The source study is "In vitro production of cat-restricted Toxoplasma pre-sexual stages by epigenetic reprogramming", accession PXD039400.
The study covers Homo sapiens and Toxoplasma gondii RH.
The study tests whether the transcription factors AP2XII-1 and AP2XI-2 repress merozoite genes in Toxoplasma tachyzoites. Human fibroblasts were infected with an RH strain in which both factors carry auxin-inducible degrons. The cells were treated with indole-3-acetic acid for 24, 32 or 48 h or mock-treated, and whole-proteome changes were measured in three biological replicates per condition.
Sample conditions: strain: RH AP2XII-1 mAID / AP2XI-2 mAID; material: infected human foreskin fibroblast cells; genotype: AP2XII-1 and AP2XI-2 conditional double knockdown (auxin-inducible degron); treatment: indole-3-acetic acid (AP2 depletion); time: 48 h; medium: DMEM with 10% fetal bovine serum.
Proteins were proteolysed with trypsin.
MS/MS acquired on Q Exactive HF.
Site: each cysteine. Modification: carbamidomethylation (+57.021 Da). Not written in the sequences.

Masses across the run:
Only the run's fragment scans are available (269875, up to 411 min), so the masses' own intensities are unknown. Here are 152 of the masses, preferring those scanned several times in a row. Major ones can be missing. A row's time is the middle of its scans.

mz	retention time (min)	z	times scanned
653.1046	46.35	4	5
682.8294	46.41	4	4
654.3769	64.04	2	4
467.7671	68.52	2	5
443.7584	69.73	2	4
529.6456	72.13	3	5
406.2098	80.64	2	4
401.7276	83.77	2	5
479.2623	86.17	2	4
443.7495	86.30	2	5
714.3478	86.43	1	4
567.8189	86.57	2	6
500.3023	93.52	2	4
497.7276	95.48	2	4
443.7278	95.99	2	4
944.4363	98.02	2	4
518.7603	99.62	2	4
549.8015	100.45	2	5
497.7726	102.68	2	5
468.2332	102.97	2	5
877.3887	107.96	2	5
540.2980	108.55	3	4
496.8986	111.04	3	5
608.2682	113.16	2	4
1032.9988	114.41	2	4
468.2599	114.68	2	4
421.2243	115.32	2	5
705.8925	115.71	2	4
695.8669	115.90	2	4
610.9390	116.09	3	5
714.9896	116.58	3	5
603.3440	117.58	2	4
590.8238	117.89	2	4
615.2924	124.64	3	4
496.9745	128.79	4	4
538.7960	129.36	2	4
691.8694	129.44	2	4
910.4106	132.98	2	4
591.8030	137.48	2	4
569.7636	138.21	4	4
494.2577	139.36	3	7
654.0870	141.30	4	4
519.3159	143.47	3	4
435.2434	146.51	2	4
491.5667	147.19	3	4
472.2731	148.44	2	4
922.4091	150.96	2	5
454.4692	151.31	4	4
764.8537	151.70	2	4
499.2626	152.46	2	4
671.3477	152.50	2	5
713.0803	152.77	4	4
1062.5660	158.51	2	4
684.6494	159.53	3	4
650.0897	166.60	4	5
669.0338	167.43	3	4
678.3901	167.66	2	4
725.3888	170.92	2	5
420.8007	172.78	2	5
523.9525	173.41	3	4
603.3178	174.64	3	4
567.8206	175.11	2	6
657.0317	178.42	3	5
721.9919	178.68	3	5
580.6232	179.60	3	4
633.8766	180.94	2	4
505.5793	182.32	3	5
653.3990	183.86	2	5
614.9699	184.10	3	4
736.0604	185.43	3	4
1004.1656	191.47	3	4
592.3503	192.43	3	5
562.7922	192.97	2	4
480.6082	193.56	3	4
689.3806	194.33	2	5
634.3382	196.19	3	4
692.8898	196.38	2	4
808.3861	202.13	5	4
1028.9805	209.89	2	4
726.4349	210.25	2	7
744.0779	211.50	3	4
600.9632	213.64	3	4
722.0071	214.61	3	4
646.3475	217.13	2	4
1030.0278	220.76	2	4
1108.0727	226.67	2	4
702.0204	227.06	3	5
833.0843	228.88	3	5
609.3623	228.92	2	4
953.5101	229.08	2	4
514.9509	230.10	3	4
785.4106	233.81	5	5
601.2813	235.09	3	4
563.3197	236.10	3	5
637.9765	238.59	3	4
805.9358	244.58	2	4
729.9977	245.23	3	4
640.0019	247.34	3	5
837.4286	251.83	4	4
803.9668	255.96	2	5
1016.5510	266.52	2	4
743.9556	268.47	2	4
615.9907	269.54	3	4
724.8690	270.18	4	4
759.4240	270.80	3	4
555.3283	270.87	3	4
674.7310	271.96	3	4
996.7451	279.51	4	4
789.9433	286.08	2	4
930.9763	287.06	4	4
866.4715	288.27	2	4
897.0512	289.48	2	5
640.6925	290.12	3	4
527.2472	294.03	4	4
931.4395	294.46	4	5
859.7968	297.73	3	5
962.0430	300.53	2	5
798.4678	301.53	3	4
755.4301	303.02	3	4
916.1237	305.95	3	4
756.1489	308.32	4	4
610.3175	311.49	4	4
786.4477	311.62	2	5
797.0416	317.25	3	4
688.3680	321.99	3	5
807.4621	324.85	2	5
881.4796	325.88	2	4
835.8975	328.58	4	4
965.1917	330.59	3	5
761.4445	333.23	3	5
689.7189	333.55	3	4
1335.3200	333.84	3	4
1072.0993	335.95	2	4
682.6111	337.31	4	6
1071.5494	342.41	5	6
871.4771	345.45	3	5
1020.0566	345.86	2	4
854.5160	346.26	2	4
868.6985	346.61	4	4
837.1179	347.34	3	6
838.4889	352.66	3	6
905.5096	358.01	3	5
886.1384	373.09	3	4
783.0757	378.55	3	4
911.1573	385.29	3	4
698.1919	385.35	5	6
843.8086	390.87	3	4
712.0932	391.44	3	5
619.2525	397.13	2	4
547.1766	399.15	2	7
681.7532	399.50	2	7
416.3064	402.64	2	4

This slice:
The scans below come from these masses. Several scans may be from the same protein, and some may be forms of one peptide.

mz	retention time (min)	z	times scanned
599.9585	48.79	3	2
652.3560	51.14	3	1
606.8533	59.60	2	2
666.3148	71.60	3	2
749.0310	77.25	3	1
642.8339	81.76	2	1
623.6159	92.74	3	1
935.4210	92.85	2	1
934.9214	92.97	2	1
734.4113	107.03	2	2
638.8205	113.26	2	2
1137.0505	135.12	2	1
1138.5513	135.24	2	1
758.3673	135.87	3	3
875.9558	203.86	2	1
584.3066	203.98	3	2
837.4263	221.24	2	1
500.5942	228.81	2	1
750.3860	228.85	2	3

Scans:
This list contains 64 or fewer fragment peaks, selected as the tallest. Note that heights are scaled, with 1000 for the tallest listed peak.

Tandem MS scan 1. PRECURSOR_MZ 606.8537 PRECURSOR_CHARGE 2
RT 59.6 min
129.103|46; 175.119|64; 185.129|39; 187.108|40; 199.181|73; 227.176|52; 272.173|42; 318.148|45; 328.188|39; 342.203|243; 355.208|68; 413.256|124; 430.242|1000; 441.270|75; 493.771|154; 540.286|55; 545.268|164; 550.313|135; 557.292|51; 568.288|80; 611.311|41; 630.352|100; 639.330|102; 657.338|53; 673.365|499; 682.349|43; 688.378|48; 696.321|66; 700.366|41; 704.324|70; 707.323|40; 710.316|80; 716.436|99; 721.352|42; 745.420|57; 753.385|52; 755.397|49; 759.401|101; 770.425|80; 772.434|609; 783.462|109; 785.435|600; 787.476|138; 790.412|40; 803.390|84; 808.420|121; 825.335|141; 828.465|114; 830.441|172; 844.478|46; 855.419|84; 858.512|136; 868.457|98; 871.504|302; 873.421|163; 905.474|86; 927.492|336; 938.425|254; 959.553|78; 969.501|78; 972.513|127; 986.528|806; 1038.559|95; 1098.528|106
Possible identities:
1. LLDVVKDPASR [0.99]
Source protein: non-specific serine/threonine protein kinase (BN1205_049920, B9QP11, Toxoplasma gondii)
Fragment annotation:
y(4): 430.242
y(9): 986.528
y(7): 772.434
y(6): 673.365
y(8): 871.504
b(3): 342.203
y(5): 545.268
y(9)²⁺: 493.771
y(10)²⁺: 550.313
b(7): 783.462
y(9)-NH3: 969.501
b(4): 441.270
a(2): 199.181
y(1): 175.119
b(2): 227.176
int(LDV): 328.188

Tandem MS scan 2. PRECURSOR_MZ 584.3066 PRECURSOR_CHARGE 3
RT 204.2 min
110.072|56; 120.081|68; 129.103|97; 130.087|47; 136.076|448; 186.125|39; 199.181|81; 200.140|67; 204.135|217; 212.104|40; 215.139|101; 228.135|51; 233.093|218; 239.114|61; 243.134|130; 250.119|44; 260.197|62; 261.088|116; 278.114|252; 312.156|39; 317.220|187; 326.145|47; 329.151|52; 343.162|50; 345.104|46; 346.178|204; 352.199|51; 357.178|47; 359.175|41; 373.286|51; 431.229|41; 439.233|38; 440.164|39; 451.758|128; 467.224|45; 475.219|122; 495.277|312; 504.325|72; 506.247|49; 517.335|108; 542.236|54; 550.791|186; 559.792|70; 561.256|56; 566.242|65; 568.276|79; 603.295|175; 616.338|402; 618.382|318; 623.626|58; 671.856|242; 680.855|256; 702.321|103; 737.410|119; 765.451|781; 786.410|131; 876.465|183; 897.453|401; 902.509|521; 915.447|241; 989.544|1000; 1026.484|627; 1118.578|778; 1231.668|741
Possible identities:
1. YNLELESHFTSLLGK [0.99]
Source protein: non-specific serine/threonine protein kinase (BN1205_049920, B9QP11, Toxoplasma gondii)
Fragment annotation:
y(9): 989.544
y(7): 765.451
y(10): 1118.578
y(11): 1231.668
y(8): 902.509
imm Y: 136.076
y(11)²⁺: 616.338
y(6): 618.382
y(9)²⁺: 495.277
y(12)²⁺: 680.855
b(2): 278.114
y(12)-H2O²⁺: 671.856
y(2): 204.135
y(3): 317.220
y(10)-H2O²⁺: 550.791
int(LE): 243.134
y(8)²⁺: 451.758
y(13)²⁺: 737.410
b(2)-NH3: 261.088
y(5): 517.335
int(LE-CO): 215.139
y(1)-H2O: 129.103
y(10)²⁺: 559.792
imm F: 120.081
int(NL-CO): 200.140
imm H: 110.072
int(NL): 228.135
y(1)-NH3: 130.087
int(NLE): 357.178
int(LESH): 467.224
a(2): 250.119
y(2)-H2O: 186.125

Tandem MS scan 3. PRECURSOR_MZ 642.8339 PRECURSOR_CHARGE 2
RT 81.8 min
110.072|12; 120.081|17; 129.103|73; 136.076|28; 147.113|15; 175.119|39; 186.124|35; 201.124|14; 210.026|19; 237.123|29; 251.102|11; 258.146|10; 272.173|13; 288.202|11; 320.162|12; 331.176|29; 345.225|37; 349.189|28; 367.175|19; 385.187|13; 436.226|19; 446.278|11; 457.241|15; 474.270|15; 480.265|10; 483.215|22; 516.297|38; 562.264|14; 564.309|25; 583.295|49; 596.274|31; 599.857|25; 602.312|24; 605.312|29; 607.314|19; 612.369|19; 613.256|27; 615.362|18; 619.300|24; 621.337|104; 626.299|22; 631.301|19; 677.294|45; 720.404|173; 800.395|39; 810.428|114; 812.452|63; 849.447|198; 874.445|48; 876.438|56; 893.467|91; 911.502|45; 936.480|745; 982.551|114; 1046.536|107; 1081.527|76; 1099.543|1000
Possible identities:
1. GKYSEVFEGLR [0.99]
Source protein: non-specific serine/threonine protein kinase (BN1205_049920, B9QP11, Toxoplasma gondii)
Fragment annotation:
y(9): 1099.543
y(8): 936.480
y(7): 849.447
y(6): 720.404
y(5): 621.337
y(9)-H2O: 1081.527
y(1): 175.119
y(3): 345.225
b(2): 186.124
b(3)-H2O: 331.176
y(10)-H2O²⁺: 605.312
b(3): 349.189
imm Y: 136.076
imm F: 120.081
y(4)-NH3: 457.241
y(4): 474.270
int(YS): 251.102
y(2): 288.202

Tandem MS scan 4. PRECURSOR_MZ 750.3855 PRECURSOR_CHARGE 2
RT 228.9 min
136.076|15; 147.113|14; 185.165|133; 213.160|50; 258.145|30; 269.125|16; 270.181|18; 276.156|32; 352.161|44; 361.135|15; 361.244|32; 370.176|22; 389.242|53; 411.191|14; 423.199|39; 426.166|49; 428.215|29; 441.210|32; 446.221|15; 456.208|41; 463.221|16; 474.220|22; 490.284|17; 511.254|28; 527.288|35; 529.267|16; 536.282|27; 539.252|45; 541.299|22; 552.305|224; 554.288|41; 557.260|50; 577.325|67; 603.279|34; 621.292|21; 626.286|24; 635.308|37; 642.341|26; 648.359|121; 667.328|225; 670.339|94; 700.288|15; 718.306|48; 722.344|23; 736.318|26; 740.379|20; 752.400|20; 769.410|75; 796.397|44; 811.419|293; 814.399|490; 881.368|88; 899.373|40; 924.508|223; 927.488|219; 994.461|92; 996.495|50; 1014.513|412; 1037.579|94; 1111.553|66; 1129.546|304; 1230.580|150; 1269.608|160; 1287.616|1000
Possible identities:
1. VLGTDSLFDYLEK [0.99]
Source protein: non-specific serine/threonine protein kinase (BN1205_049920, B9QP11, Toxoplasma gondii)
Fragment annotation:
y(11): 1287.616
y(6): 814.399
y(8): 1014.513
y(9): 1129.546
y(5): 667.328
y(4): 552.305
y(7): 927.488
y(11)-H2O: 1269.608
y(10): 1230.580
a(2): 185.165
y(3): 389.242
b(2): 213.160
y(8)-H2O: 996.495
int(FDY): 426.166
int(LFDY): 539.252
y(6)-H2O: 796.397
y(11)-H2O²⁺: 635.308
y(2): 276.156
y(2)-H2O: 258.145
b(3): 270.181
int(DSLF): 463.221
imm Y: 136.076
int(GTDS): 361.135
y(1): 147.113

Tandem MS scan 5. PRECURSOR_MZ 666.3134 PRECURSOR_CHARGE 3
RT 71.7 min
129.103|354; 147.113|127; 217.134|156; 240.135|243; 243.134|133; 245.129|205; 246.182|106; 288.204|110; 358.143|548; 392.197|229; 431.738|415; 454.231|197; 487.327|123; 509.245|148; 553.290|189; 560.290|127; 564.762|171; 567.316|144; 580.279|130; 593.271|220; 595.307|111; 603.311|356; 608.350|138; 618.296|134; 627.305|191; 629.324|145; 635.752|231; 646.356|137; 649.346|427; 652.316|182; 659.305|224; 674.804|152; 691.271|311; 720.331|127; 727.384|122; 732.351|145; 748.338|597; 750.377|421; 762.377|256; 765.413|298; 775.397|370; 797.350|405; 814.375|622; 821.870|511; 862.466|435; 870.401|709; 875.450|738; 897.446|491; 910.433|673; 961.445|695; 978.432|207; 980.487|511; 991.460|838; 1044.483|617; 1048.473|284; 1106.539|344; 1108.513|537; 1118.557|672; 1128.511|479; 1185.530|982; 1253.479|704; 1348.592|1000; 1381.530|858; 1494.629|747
Possible identities:
1. KEPFFYGHDNCDQLVK [0.99]
Source protein: non-specific serine/threonine protein kinase (BN1205_049920, B9QP11, Toxoplasma gondii)
Fragment annotation:
y(11): 1348.592
y(10): 1185.530
y(8): 991.460
y(14)²⁺: 870.401
y(12)²⁺: 748.338
y(13)²⁺: 821.870
y(9): 1128.511
b(5): 649.346
y(1)-H2O: 129.103
y(6): 762.377
b(2)-H2O: 240.135
int(PFF): 392.197
y(10)²⁺: 593.271
y(9)²⁺: 564.762
y(11)²⁺: 674.804
y(1): 147.113
y(4): 487.327
y(2): 246.182

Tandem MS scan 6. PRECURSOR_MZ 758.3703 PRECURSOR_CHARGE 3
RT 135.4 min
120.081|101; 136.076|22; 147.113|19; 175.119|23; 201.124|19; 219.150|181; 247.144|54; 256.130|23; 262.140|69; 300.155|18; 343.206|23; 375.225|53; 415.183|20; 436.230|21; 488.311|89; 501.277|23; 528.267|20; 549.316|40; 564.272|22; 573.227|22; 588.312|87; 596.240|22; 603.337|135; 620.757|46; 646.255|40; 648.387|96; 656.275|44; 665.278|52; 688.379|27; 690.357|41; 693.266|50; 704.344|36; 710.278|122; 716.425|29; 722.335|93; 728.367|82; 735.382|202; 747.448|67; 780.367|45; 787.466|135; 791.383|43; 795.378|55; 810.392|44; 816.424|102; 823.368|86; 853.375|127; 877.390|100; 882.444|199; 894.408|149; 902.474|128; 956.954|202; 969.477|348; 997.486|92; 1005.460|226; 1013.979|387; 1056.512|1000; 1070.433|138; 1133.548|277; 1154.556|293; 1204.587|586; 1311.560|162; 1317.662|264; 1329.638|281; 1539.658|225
Possible identities:
1. FVNSENQHLACADAIDLIDK [0.99]
Source protein: non-specific serine/threonine protein kinase (BN1205_049920, B9QP11, Toxoplasma gondii)
Fragment annotation:
y(11): 1204.587
y(18)²⁺: 1013.979
y(10): 1133.548
y(12): 1317.662
y(18)-NH3²⁺: 1005.460
b(14)-H2O: 1539.658
y(17)²⁺: 956.954
a(2): 219.150
y(7): 787.466
y(5): 603.337
y(8): 902.474
imm F: 120.081
b(18)-H2O²⁺: 997.486
y(4): 488.311
y(2): 262.140
b(2): 247.144
y(3): 375.225
y(6): 716.425
int(DAID): 415.183
y(1): 147.113
int(DAI): 300.155

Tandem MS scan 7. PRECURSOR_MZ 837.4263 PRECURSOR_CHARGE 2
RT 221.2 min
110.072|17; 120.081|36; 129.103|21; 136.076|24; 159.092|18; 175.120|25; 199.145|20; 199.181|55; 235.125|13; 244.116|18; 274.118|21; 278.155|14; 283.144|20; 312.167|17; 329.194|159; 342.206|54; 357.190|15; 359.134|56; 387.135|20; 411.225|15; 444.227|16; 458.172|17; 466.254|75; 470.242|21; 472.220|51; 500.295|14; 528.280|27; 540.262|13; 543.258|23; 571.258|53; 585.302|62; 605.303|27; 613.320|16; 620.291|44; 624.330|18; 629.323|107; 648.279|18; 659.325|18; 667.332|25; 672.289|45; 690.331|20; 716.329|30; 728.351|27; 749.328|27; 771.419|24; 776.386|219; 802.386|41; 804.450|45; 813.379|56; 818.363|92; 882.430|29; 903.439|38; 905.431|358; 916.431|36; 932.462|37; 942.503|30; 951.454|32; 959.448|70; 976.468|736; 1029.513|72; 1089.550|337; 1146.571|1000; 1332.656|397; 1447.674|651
Possible identities:
1. LIDWGLAEFYHPGR [0.99]
Source protein: non-specific serine/threonine protein kinase (BN1205_049920, B9QP11, Toxoplasma gondii)
Fragment annotation:
y(10): 1146.571
y(8): 976.468
y(12): 1447.674
y(11): 1332.656
y(7): 905.431
y(9): 1089.550
y(6): 776.386
y(3): 329.194
y(5): 629.323
y(4): 466.254
y(8)-NH3: 959.448
b(5): 585.302
int(DWG): 359.134
a(2): 199.181
b(3): 342.206
int(IDWG): 472.220
imm F: 120.081
b(4): 528.280
y(1): 175.120
imm Y: 136.076
imm W: 159.092
y(3)-NH3: 312.167
imm H: 110.072
int(WGL): 357.190

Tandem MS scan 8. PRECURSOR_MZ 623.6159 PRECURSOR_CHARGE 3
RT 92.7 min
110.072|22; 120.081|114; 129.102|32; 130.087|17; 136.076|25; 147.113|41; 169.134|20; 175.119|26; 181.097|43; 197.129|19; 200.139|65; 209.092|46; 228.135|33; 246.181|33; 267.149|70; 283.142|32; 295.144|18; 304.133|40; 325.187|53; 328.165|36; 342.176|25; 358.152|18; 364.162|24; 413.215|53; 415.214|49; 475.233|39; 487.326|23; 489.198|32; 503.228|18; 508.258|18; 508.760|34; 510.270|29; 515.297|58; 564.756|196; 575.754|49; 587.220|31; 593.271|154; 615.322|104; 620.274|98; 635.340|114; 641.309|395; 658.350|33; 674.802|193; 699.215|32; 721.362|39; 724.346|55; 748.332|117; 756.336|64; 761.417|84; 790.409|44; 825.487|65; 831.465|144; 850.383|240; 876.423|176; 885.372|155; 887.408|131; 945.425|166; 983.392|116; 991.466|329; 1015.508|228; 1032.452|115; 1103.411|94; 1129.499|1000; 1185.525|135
Against scan 5, the neutral mass is about 128.09 Da lighter. The peaks in common include scan 5's y(2), y(4), y(8), y(9)²⁺, y(10), y(10)²⁺, y(11)²⁺ and y(12)²⁺.
Possible identities:
1. EPFFYGHDNCDQLVK [0.99]
Source protein: non-specific serine/threonine protein kinase (BN1205_049920, B9QP11, Toxoplasma gondii)
Fragment annotation:
y(8): 991.466
y(9)²⁺: 564.756
y(11)²⁺: 674.802
y(7): 876.423
y(10)²⁺: 593.271
y(10): 1185.525
y(12)²⁺: 748.332
imm F: 120.081
b(2)-H2O: 209.092
y(1): 147.113
y(2): 246.181
y(1)-H2O: 129.102
imm Y: 136.076
y(4): 487.326
imm H: 110.072
b(4)-H2O: 503.228
int(YGH): 358.152
y(1)-NH3: 130.087
Probably mixed in: NLNAPVQPFEDPEHMK (3+), giving b(2) 228.135, b(3) 342.176, b(4) 413.215, y(3) 415.214, b(5) 510.270, y(5) 641.309, y(6) 756.336, y(7) 885.372, y(8) 1032.452, y(9) 1129.499

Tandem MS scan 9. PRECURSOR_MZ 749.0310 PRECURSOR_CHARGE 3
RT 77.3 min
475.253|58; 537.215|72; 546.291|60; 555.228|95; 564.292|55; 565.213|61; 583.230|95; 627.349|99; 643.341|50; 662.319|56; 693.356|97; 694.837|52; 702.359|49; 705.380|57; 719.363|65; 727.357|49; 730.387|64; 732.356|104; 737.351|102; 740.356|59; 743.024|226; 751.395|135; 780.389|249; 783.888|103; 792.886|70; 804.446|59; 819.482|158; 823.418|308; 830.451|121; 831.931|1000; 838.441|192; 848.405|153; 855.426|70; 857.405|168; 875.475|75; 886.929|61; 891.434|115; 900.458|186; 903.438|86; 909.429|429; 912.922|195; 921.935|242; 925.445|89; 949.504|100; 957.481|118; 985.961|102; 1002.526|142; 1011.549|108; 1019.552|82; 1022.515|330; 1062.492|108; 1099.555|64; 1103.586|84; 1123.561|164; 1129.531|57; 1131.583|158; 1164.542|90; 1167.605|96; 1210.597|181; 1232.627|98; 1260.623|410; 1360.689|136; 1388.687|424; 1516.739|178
Possible identities:
1. EAMNHPYFRPVLEEEQQK [0.99]
Source protein: non-specific serine/threonine protein kinase (BN1205_049920, B9QP11, Toxoplasma gondii)
Fragment annotation:
y(13)²⁺: 831.931
y(13)-NH3²⁺: 823.418
b(15)²⁺: 921.935
prec-H2O³⁺: 743.024
b(15)-H2O²⁺: 912.922
y(14)²⁺: 900.458
b(14)²⁺: 857.405
b(14)-H2O²⁺: 848.405
y(8): 1002.526
y(15)²⁺: 957.481
b(13)-H2O²⁺: 783.888
b(16)²⁺: 985.961
y(11)-NH3²⁺: 693.356
b(5): 583.230
y(7): 903.438
b(13)²⁺: 792.886
b(12)-H2O²⁺: 719.363
y(9): 1099.555
b(5)-H2O: 565.213
int(PYFR): 564.292

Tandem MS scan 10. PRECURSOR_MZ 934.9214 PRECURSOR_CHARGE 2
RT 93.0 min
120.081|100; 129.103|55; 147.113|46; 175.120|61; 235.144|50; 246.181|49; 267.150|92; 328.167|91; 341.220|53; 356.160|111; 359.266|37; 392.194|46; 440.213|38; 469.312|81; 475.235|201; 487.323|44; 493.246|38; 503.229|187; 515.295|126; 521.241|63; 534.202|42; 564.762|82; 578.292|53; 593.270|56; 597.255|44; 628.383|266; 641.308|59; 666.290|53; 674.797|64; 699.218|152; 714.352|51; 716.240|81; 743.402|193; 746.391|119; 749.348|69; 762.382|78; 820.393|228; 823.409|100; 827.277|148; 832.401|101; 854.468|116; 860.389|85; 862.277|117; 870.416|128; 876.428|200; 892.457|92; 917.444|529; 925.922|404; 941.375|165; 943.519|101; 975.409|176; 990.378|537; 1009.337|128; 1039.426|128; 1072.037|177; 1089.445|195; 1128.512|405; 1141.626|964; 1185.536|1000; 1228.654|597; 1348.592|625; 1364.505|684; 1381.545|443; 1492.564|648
Same neutral mass as scan 8, in a different charge state and at about the same time. Shared peaks include scan 8's y(1), y(2), y(4), y(7), y(9)²⁺, y(10), y(10)²⁺ and y(11)²⁺.
Possible identities:
1. EPFFYGHDNCDQLVK [0.99]
Source protein: non-specific serine/threonine protein kinase (BN1205_049920, B9QP11, Toxoplasma gondii)
Fragment annotation:
y(10): 1185.536
b(11)-H2O: 1364.505
b(12)-H2O: 1492.564
y(11): 1348.592
y(9): 1128.512
prec-H2O²⁺: 925.922
y(7): 876.428
b(9)-H2O: 1089.445
b(4)-H2O: 503.229
b(8)-H2O: 975.409
b(3)-H2O: 356.160
imm F: 120.081
y(9)²⁺: 564.762
y(4)-H2O: 469.312
y(6): 762.382
y(11)²⁺: 674.797
b(4): 521.241
y(10)²⁺: 593.270
y(1)-H2O: 129.103
b(5)-H2O: 666.290
int(QLV): 341.220
y(2): 246.181
y(1): 147.113
y(4): 487.323
a(4): 493.246
y(3): 359.266

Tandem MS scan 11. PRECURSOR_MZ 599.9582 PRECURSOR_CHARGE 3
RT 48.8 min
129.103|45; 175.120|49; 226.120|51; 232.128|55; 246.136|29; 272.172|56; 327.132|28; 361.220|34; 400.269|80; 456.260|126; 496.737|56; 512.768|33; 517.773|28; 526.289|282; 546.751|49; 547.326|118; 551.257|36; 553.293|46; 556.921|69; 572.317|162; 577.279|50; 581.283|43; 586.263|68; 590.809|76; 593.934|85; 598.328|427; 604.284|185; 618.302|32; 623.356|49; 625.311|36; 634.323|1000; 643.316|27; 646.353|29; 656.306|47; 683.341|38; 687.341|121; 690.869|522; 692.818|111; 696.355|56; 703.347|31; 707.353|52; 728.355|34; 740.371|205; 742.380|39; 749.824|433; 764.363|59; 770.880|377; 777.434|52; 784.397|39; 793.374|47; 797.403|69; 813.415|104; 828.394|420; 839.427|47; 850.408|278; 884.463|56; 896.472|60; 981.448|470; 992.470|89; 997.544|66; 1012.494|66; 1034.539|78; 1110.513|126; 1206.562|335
Possible identities:
1. AADCISEPVNREPPSR [0.99]
Source protein: Glycerol-3-phosphate dehydrogenase, mitochondrial (GPD2, P43304, Homo sapiens)
Fragment annotation:
y(11)²⁺: 634.323
y(12)²⁺: 690.869
y(14)²⁺: 828.394
y(13)²⁺: 770.880
y(9)²⁺: 526.289
y(4): 456.260
y(9)-NH3: 1034.539
y(10)²⁺: 590.809
y(1): 175.120
y(11)-H2O²⁺: 625.311
y(9)-NH3²⁺: 517.773

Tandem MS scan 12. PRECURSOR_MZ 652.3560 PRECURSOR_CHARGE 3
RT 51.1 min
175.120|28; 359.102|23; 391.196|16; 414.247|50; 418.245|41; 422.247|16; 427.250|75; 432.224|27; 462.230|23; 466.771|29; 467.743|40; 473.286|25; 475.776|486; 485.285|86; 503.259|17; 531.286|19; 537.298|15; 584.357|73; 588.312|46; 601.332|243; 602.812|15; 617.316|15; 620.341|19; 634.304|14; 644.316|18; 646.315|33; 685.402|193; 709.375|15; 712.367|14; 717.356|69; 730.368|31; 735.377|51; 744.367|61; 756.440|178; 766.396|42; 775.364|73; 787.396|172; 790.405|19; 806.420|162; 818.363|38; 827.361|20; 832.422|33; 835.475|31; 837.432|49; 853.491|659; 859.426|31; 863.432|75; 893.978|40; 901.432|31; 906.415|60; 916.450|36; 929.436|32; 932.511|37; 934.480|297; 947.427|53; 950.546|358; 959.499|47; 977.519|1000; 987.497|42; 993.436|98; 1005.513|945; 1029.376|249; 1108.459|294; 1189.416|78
Possible identities:
1. APPRPTADAGAPPATVAPAAR [0.95]
Source protein: non-specific serine/threonine protein kinase (BN1205_049920, B9QP11, Toxoplasma gondii)
Fragment annotation:
a(11): 977.519
b(11): 1005.513
y(9): 853.491
y(10)²⁺: 475.776
y(10): 950.546
b(10): 934.480
y(7): 685.402
y(8): 756.440
b(8): 806.420
y(5): 485.285
y(9)²⁺: 427.250
y(6): 584.357
y(4): 414.247
b(11)-H2O: 987.497
y(9)-H2O²⁺: 418.245
b(10)²⁺: 467.743
y(19)²⁺: 893.978
y(9)-H2O: 835.475
y(10)-H2O²⁺: 466.771
y(1): 175.120
b(11)²⁺: 503.259

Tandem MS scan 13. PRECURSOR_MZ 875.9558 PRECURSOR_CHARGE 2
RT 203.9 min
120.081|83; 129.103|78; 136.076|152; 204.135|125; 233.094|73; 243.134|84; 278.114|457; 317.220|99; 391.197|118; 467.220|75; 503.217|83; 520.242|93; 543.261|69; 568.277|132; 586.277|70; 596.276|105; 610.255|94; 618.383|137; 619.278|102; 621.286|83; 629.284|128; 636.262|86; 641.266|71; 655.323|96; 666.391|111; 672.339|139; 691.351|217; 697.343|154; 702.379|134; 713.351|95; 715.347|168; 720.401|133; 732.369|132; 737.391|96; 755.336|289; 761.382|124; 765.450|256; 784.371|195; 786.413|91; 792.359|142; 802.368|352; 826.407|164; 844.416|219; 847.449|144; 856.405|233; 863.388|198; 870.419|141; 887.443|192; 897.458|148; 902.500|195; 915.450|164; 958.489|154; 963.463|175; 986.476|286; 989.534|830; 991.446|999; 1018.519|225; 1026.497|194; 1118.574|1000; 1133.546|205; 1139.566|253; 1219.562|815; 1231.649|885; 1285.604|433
Same neutral mass as scan 2, at another charge and at about the same time. Recurring here: scan 2's y(2), y(3), y(6), y(7), y(8), y(9), y(10) and y(11).
Possible identities:
1. YNLELESHFTSLLGK [0.99]
Source protein: non-specific serine/threonine protein kinase (BN1205_049920, B9QP11, Toxoplasma gondii)
Fragment annotation:
y(10): 1118.574
y(11): 1231.649
y(9): 989.534
b(2): 278.114
b(8): 986.476
y(7): 765.450
b(9): 1133.546
y(8): 902.500
imm Y: 136.076
y(12)-NH3²⁺: 672.339
y(6): 618.383
y(2): 204.135
b(3): 391.197
y(3): 317.220
y(13)²⁺: 737.391
b(4): 520.242
b(4)-NH3: 503.217
imm F: 120.081
y(1)-H2O: 129.103

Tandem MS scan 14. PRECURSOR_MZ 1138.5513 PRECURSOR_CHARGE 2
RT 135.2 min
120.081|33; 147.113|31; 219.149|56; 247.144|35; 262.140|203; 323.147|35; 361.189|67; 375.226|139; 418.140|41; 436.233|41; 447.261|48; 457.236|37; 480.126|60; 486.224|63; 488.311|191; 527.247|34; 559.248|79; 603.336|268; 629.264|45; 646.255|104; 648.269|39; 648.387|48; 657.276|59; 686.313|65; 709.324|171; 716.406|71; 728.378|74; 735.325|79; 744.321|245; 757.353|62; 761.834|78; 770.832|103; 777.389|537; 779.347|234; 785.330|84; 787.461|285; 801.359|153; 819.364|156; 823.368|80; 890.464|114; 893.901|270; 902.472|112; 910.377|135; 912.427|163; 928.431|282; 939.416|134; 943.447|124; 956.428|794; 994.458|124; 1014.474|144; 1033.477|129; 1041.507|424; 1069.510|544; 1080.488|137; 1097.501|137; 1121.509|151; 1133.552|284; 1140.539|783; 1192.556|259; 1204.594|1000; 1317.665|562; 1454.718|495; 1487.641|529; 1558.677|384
Possible identities:
1. FVNSENQHLACADAIDLIDK selected as M+3 [0.99]
Source protein: non-specific serine/threonine protein kinase (BN1205_049920, B9QP11, Toxoplasma gondii)
Fragment annotation:
y(11): 1204.594
b(8): 956.428
b(10): 1140.539
y(12): 1317.665
b(9): 1069.510
y(13): 1454.718
a(9): 1041.507
y(7): 787.461
y(10): 1133.552
a(8): 928.431
y(5): 603.336
b(14)²⁺: 779.347
y(2): 262.140
y(4): 488.311
b(7): 819.364
b(7)-H2O: 801.359
y(3): 375.226
y(8): 902.472
b(14)-NH3²⁺: 770.832
b(5)-H2O: 559.248
b(3): 361.189
b(12)²⁺: 686.313
a(2): 219.149
int(ACAD): 418.140
b(2): 247.144
imm F: 120.081
y(1): 147.113

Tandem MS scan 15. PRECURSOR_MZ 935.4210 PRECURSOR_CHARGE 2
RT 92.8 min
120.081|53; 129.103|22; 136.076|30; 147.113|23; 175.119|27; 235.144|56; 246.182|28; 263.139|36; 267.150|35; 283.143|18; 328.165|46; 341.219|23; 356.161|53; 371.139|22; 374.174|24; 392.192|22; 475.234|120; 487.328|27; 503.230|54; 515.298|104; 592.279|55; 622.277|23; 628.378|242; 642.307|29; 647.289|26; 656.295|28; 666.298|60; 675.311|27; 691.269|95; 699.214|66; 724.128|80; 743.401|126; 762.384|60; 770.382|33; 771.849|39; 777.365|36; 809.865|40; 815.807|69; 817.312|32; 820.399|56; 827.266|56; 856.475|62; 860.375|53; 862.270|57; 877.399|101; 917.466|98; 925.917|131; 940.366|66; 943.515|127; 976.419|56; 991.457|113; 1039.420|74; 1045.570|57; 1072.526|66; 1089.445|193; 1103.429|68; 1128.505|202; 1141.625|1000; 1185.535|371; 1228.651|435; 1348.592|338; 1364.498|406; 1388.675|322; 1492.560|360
Possible identities:
1. EPFFYGHDNCDQLVK selected as M+1 [0.99]
Source protein: non-specific serine/threonine protein kinase (BN1205_049920, B9QP11, Toxoplasma gondii)
Fragment annotation:
b(11)-H2O: 1364.498
y(10): 1185.535
b(12)-H2O: 1492.560
y(11): 1348.592
y(9): 1128.505
b(9)-H2O: 1089.445
prec-H2O²⁺: 925.917
y(8): 991.457
y(6): 762.384
b(5)-H2O: 666.298
b(4)-H2O: 503.230
b(3)-H2O: 356.161
b(7)-H2O: 860.375
imm F: 120.081
imm Y: 136.076
y(2): 246.182
y(4): 487.328
b(3): 374.174
y(1): 147.113
int(QLV): 341.219
y(1)-H2O: 129.103

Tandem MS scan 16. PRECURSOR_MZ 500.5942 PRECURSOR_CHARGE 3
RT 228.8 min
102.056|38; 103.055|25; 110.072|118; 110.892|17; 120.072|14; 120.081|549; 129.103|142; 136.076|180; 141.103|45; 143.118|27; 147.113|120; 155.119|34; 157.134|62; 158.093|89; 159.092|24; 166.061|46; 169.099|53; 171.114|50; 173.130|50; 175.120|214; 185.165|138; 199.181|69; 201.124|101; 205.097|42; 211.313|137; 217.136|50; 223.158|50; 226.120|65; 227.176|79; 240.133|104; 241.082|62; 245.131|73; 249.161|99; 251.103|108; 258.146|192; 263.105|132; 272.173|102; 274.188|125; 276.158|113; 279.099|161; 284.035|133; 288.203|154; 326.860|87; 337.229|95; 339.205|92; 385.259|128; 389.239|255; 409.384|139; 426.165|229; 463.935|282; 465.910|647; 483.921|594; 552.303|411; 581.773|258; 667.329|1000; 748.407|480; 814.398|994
The same neutral mass as scan 4, in a different charge state and at about the same time. Shared peaks include scan 4's y(1), y(2), y(3), y(4), y(5) and y(6).
Possible identities:
1. VLGTDSLFDYLEK [0.99]
Source protein: non-specific serine/threonine protein kinase (BN1205_049920, B9QP11, Toxoplasma gondii)
Fragment annotation:
y(5): 667.329
y(6): 814.398
imm F: 120.081
y(4): 552.303
y(3): 389.239
int(FDY): 426.165
y(2)-H2O: 258.146
imm Y: 136.076
int(DY): 279.099
y(1)-H2O: 129.103
a(2): 185.165
y(1): 147.113
y(2): 276.158
int(DY-CO): 251.103
int(SL): 201.124
int(SL-CO): 173.130
int(LG): 171.114
imm E: 102.056
int(LG-CO): 143.118

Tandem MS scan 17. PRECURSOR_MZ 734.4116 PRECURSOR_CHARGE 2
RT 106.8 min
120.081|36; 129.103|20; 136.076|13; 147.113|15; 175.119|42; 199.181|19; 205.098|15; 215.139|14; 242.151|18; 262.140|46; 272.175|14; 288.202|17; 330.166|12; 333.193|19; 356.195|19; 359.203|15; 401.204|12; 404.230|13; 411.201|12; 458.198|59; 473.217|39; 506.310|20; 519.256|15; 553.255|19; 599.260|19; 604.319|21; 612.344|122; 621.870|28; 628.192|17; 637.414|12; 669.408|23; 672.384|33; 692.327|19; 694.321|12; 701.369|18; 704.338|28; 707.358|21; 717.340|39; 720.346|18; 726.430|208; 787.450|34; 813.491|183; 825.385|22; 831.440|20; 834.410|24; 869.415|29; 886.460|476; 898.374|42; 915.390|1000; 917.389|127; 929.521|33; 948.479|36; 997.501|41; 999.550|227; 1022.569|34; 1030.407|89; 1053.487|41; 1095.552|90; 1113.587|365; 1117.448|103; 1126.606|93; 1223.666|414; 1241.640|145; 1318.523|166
Possible identities:
1. ILQNLCGGPNIIR [0.99]
Source protein: non-specific serine/threonine protein kinase (BN1205_049920, B9QP11, Toxoplasma gondii)
Fragment annotation:
y(8): 886.460
y(10): 1113.587
y(9): 999.550
y(7): 726.430
y(11): 1241.640
y(1): 175.119
y(6): 669.408
a(2): 199.181
int(LQN): 356.195
y(2): 288.202

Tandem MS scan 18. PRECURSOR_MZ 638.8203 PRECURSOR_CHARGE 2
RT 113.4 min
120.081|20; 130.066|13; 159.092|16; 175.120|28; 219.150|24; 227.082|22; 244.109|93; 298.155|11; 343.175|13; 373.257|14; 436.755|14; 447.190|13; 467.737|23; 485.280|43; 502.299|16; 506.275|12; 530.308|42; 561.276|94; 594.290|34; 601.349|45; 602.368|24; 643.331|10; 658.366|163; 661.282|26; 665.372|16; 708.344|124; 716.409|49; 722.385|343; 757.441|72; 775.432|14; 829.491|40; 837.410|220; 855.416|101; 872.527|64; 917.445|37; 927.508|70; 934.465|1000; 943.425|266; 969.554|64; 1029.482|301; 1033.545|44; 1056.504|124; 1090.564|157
Possible identities:
1. WGVPDGYEVVR [0.99]
Source protein: non-specific serine/threonine protein kinase (BN1205_049920, B9QP11, Toxoplasma gondii)
Fragment annotation:
y(8): 934.465
y(6): 722.385
y(7): 837.410
y(10): 1090.564
b(2): 244.109
y(9): 1033.545
y(8)-NH3: 917.445
y(1): 175.120
int(PDGYEV): 661.282
y(8)²⁺: 467.737
y(4): 502.299
imm W: 159.092
y(3): 373.257
b(3): 343.175

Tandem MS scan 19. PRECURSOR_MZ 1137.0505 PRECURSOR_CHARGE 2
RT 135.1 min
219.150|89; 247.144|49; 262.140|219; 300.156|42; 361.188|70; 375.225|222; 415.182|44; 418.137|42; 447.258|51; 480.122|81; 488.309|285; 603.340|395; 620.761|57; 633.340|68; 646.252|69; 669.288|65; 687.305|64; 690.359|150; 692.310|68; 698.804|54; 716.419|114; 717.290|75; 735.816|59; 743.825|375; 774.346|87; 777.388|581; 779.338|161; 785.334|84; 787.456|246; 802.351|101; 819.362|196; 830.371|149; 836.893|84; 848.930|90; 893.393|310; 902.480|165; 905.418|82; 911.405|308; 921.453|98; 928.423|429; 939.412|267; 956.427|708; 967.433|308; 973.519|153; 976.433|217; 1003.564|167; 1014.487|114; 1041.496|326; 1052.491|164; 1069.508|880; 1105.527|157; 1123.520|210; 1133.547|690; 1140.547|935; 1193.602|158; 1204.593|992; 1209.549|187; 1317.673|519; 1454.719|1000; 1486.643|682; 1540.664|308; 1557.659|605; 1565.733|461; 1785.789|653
The same neutral mass as scan 6, at another charge and at about the same time. Shared peaks include that scan's y(4), y(5), y(6), y(7), y(8), y(10), y(11) and y(12).
Possible identities:
1. FVNSENQHLACADAIDLIDK [0.99]
Source protein: non-specific serine/threonine protein kinase (BN1205_049920, B9QP11, Toxoplasma gondii)
Fragment annotation:
y(13): 1454.719
y(11): 1204.593
b(10): 1140.547
b(9): 1069.508
b(8): 956.427
y(10): 1133.547
b(13): 1486.643
b(16): 1785.789
b(14): 1557.659
y(12): 1317.673
a(8): 928.423
y(5): 603.340
b(13)²⁺: 743.825
b(16)²⁺: 893.393
b(14)-NH3: 1540.664
y(4): 488.309
y(7): 787.456
y(3): 375.225
y(2): 262.140
b(10)-NH3: 1123.520
b(7): 819.362
y(8): 902.480
b(9)-NH3: 1052.491
b(14)²⁺: 779.338
y(9): 973.519
y(6): 716.419
y(15)²⁺: 848.930
a(2): 219.150
b(3): 361.188
b(2): 247.144
int(DAID): 415.182
int(ACAD): 418.137
int(DAI): 300.156

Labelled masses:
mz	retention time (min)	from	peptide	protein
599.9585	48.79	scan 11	AADCISEPVNREPPSR	GPD2
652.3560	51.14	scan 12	APPRPTADAGAPPATVAPAAR	non-specific serine/threonine protein kinase (B9QP11)
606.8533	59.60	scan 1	LLDVVKDPASR	non-specific serine/threonine protein kinase (B9QP11)
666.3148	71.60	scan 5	KEPFFYGHDNCDQLVK	non-specific serine/threonine protein kinase (B9QP11)
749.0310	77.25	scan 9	EAMNHPYFRPVLEEEQQK	non-specific serine/threonine protein kinase (B9QP11)
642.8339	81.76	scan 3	GKYSEVFEGLR	non-specific serine/threonine protein kinase (B9QP11)
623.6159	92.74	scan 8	EPFFYGHDNCDQLVK	non-specific serine/threonine protein kinase (B9QP11)
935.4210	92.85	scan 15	EPFFYGHDNCDQLVK selected as M+1	non-specific serine/threonine protein kinase (B9QP11)
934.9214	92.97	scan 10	EPFFYGHDNCDQLVK	non-specific serine/threonine protein kinase (B9QP11)
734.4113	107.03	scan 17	ILQNLCGGPNIIR	non-specific serine/threonine protein kinase (B9QP11)
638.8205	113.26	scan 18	WGVPDGYEVVR	non-specific serine/threonine protein kinase (B9QP11)
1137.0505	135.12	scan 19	FVNSENQHLACADAIDLIDK	non-specific serine/threonine protein kinase (B9QP11)
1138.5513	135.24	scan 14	FVNSENQHLACADAIDLIDK selected as M+3	non-specific serine/threonine protein kinase (B9QP11)
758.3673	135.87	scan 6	FVNSENQHLACADAIDLIDK	non-specific serine/threonine protein kinase (B9QP11)
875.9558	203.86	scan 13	YNLELESHFTSLLGK	non-specific serine/threonine protein kinase (B9QP11)
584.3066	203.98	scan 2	YNLELESHFTSLLGK	non-specific serine/threonine protein kinase (B9QP11)
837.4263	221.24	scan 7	LIDWGLAEFYHPGR	non-specific serine/threonine protein kinase (B9QP11)
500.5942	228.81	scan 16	VLGTDSLFDYLEK	non-specific serine/threonine protein kinase (B9QP11)
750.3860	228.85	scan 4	VLGTDSLFDYLEK	non-specific serine/threonine protein kinase (B9QP11)

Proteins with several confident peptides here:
- Scans 1, 2, 3, 4, 5, 6, 7, 8, 9, 10, 12, 13, 14, 15, 16, 17, 18 and 19: 12 peptides of non-specific serine/threonine protein kinase (BN1205_049920, B9QP11, Toxoplasma gondii). These scans cover residues 94-114, 159-169, 174-184, 278-301, 367-380, 423-438, 442-469, 478-497 and 511-528 of its 539 residues.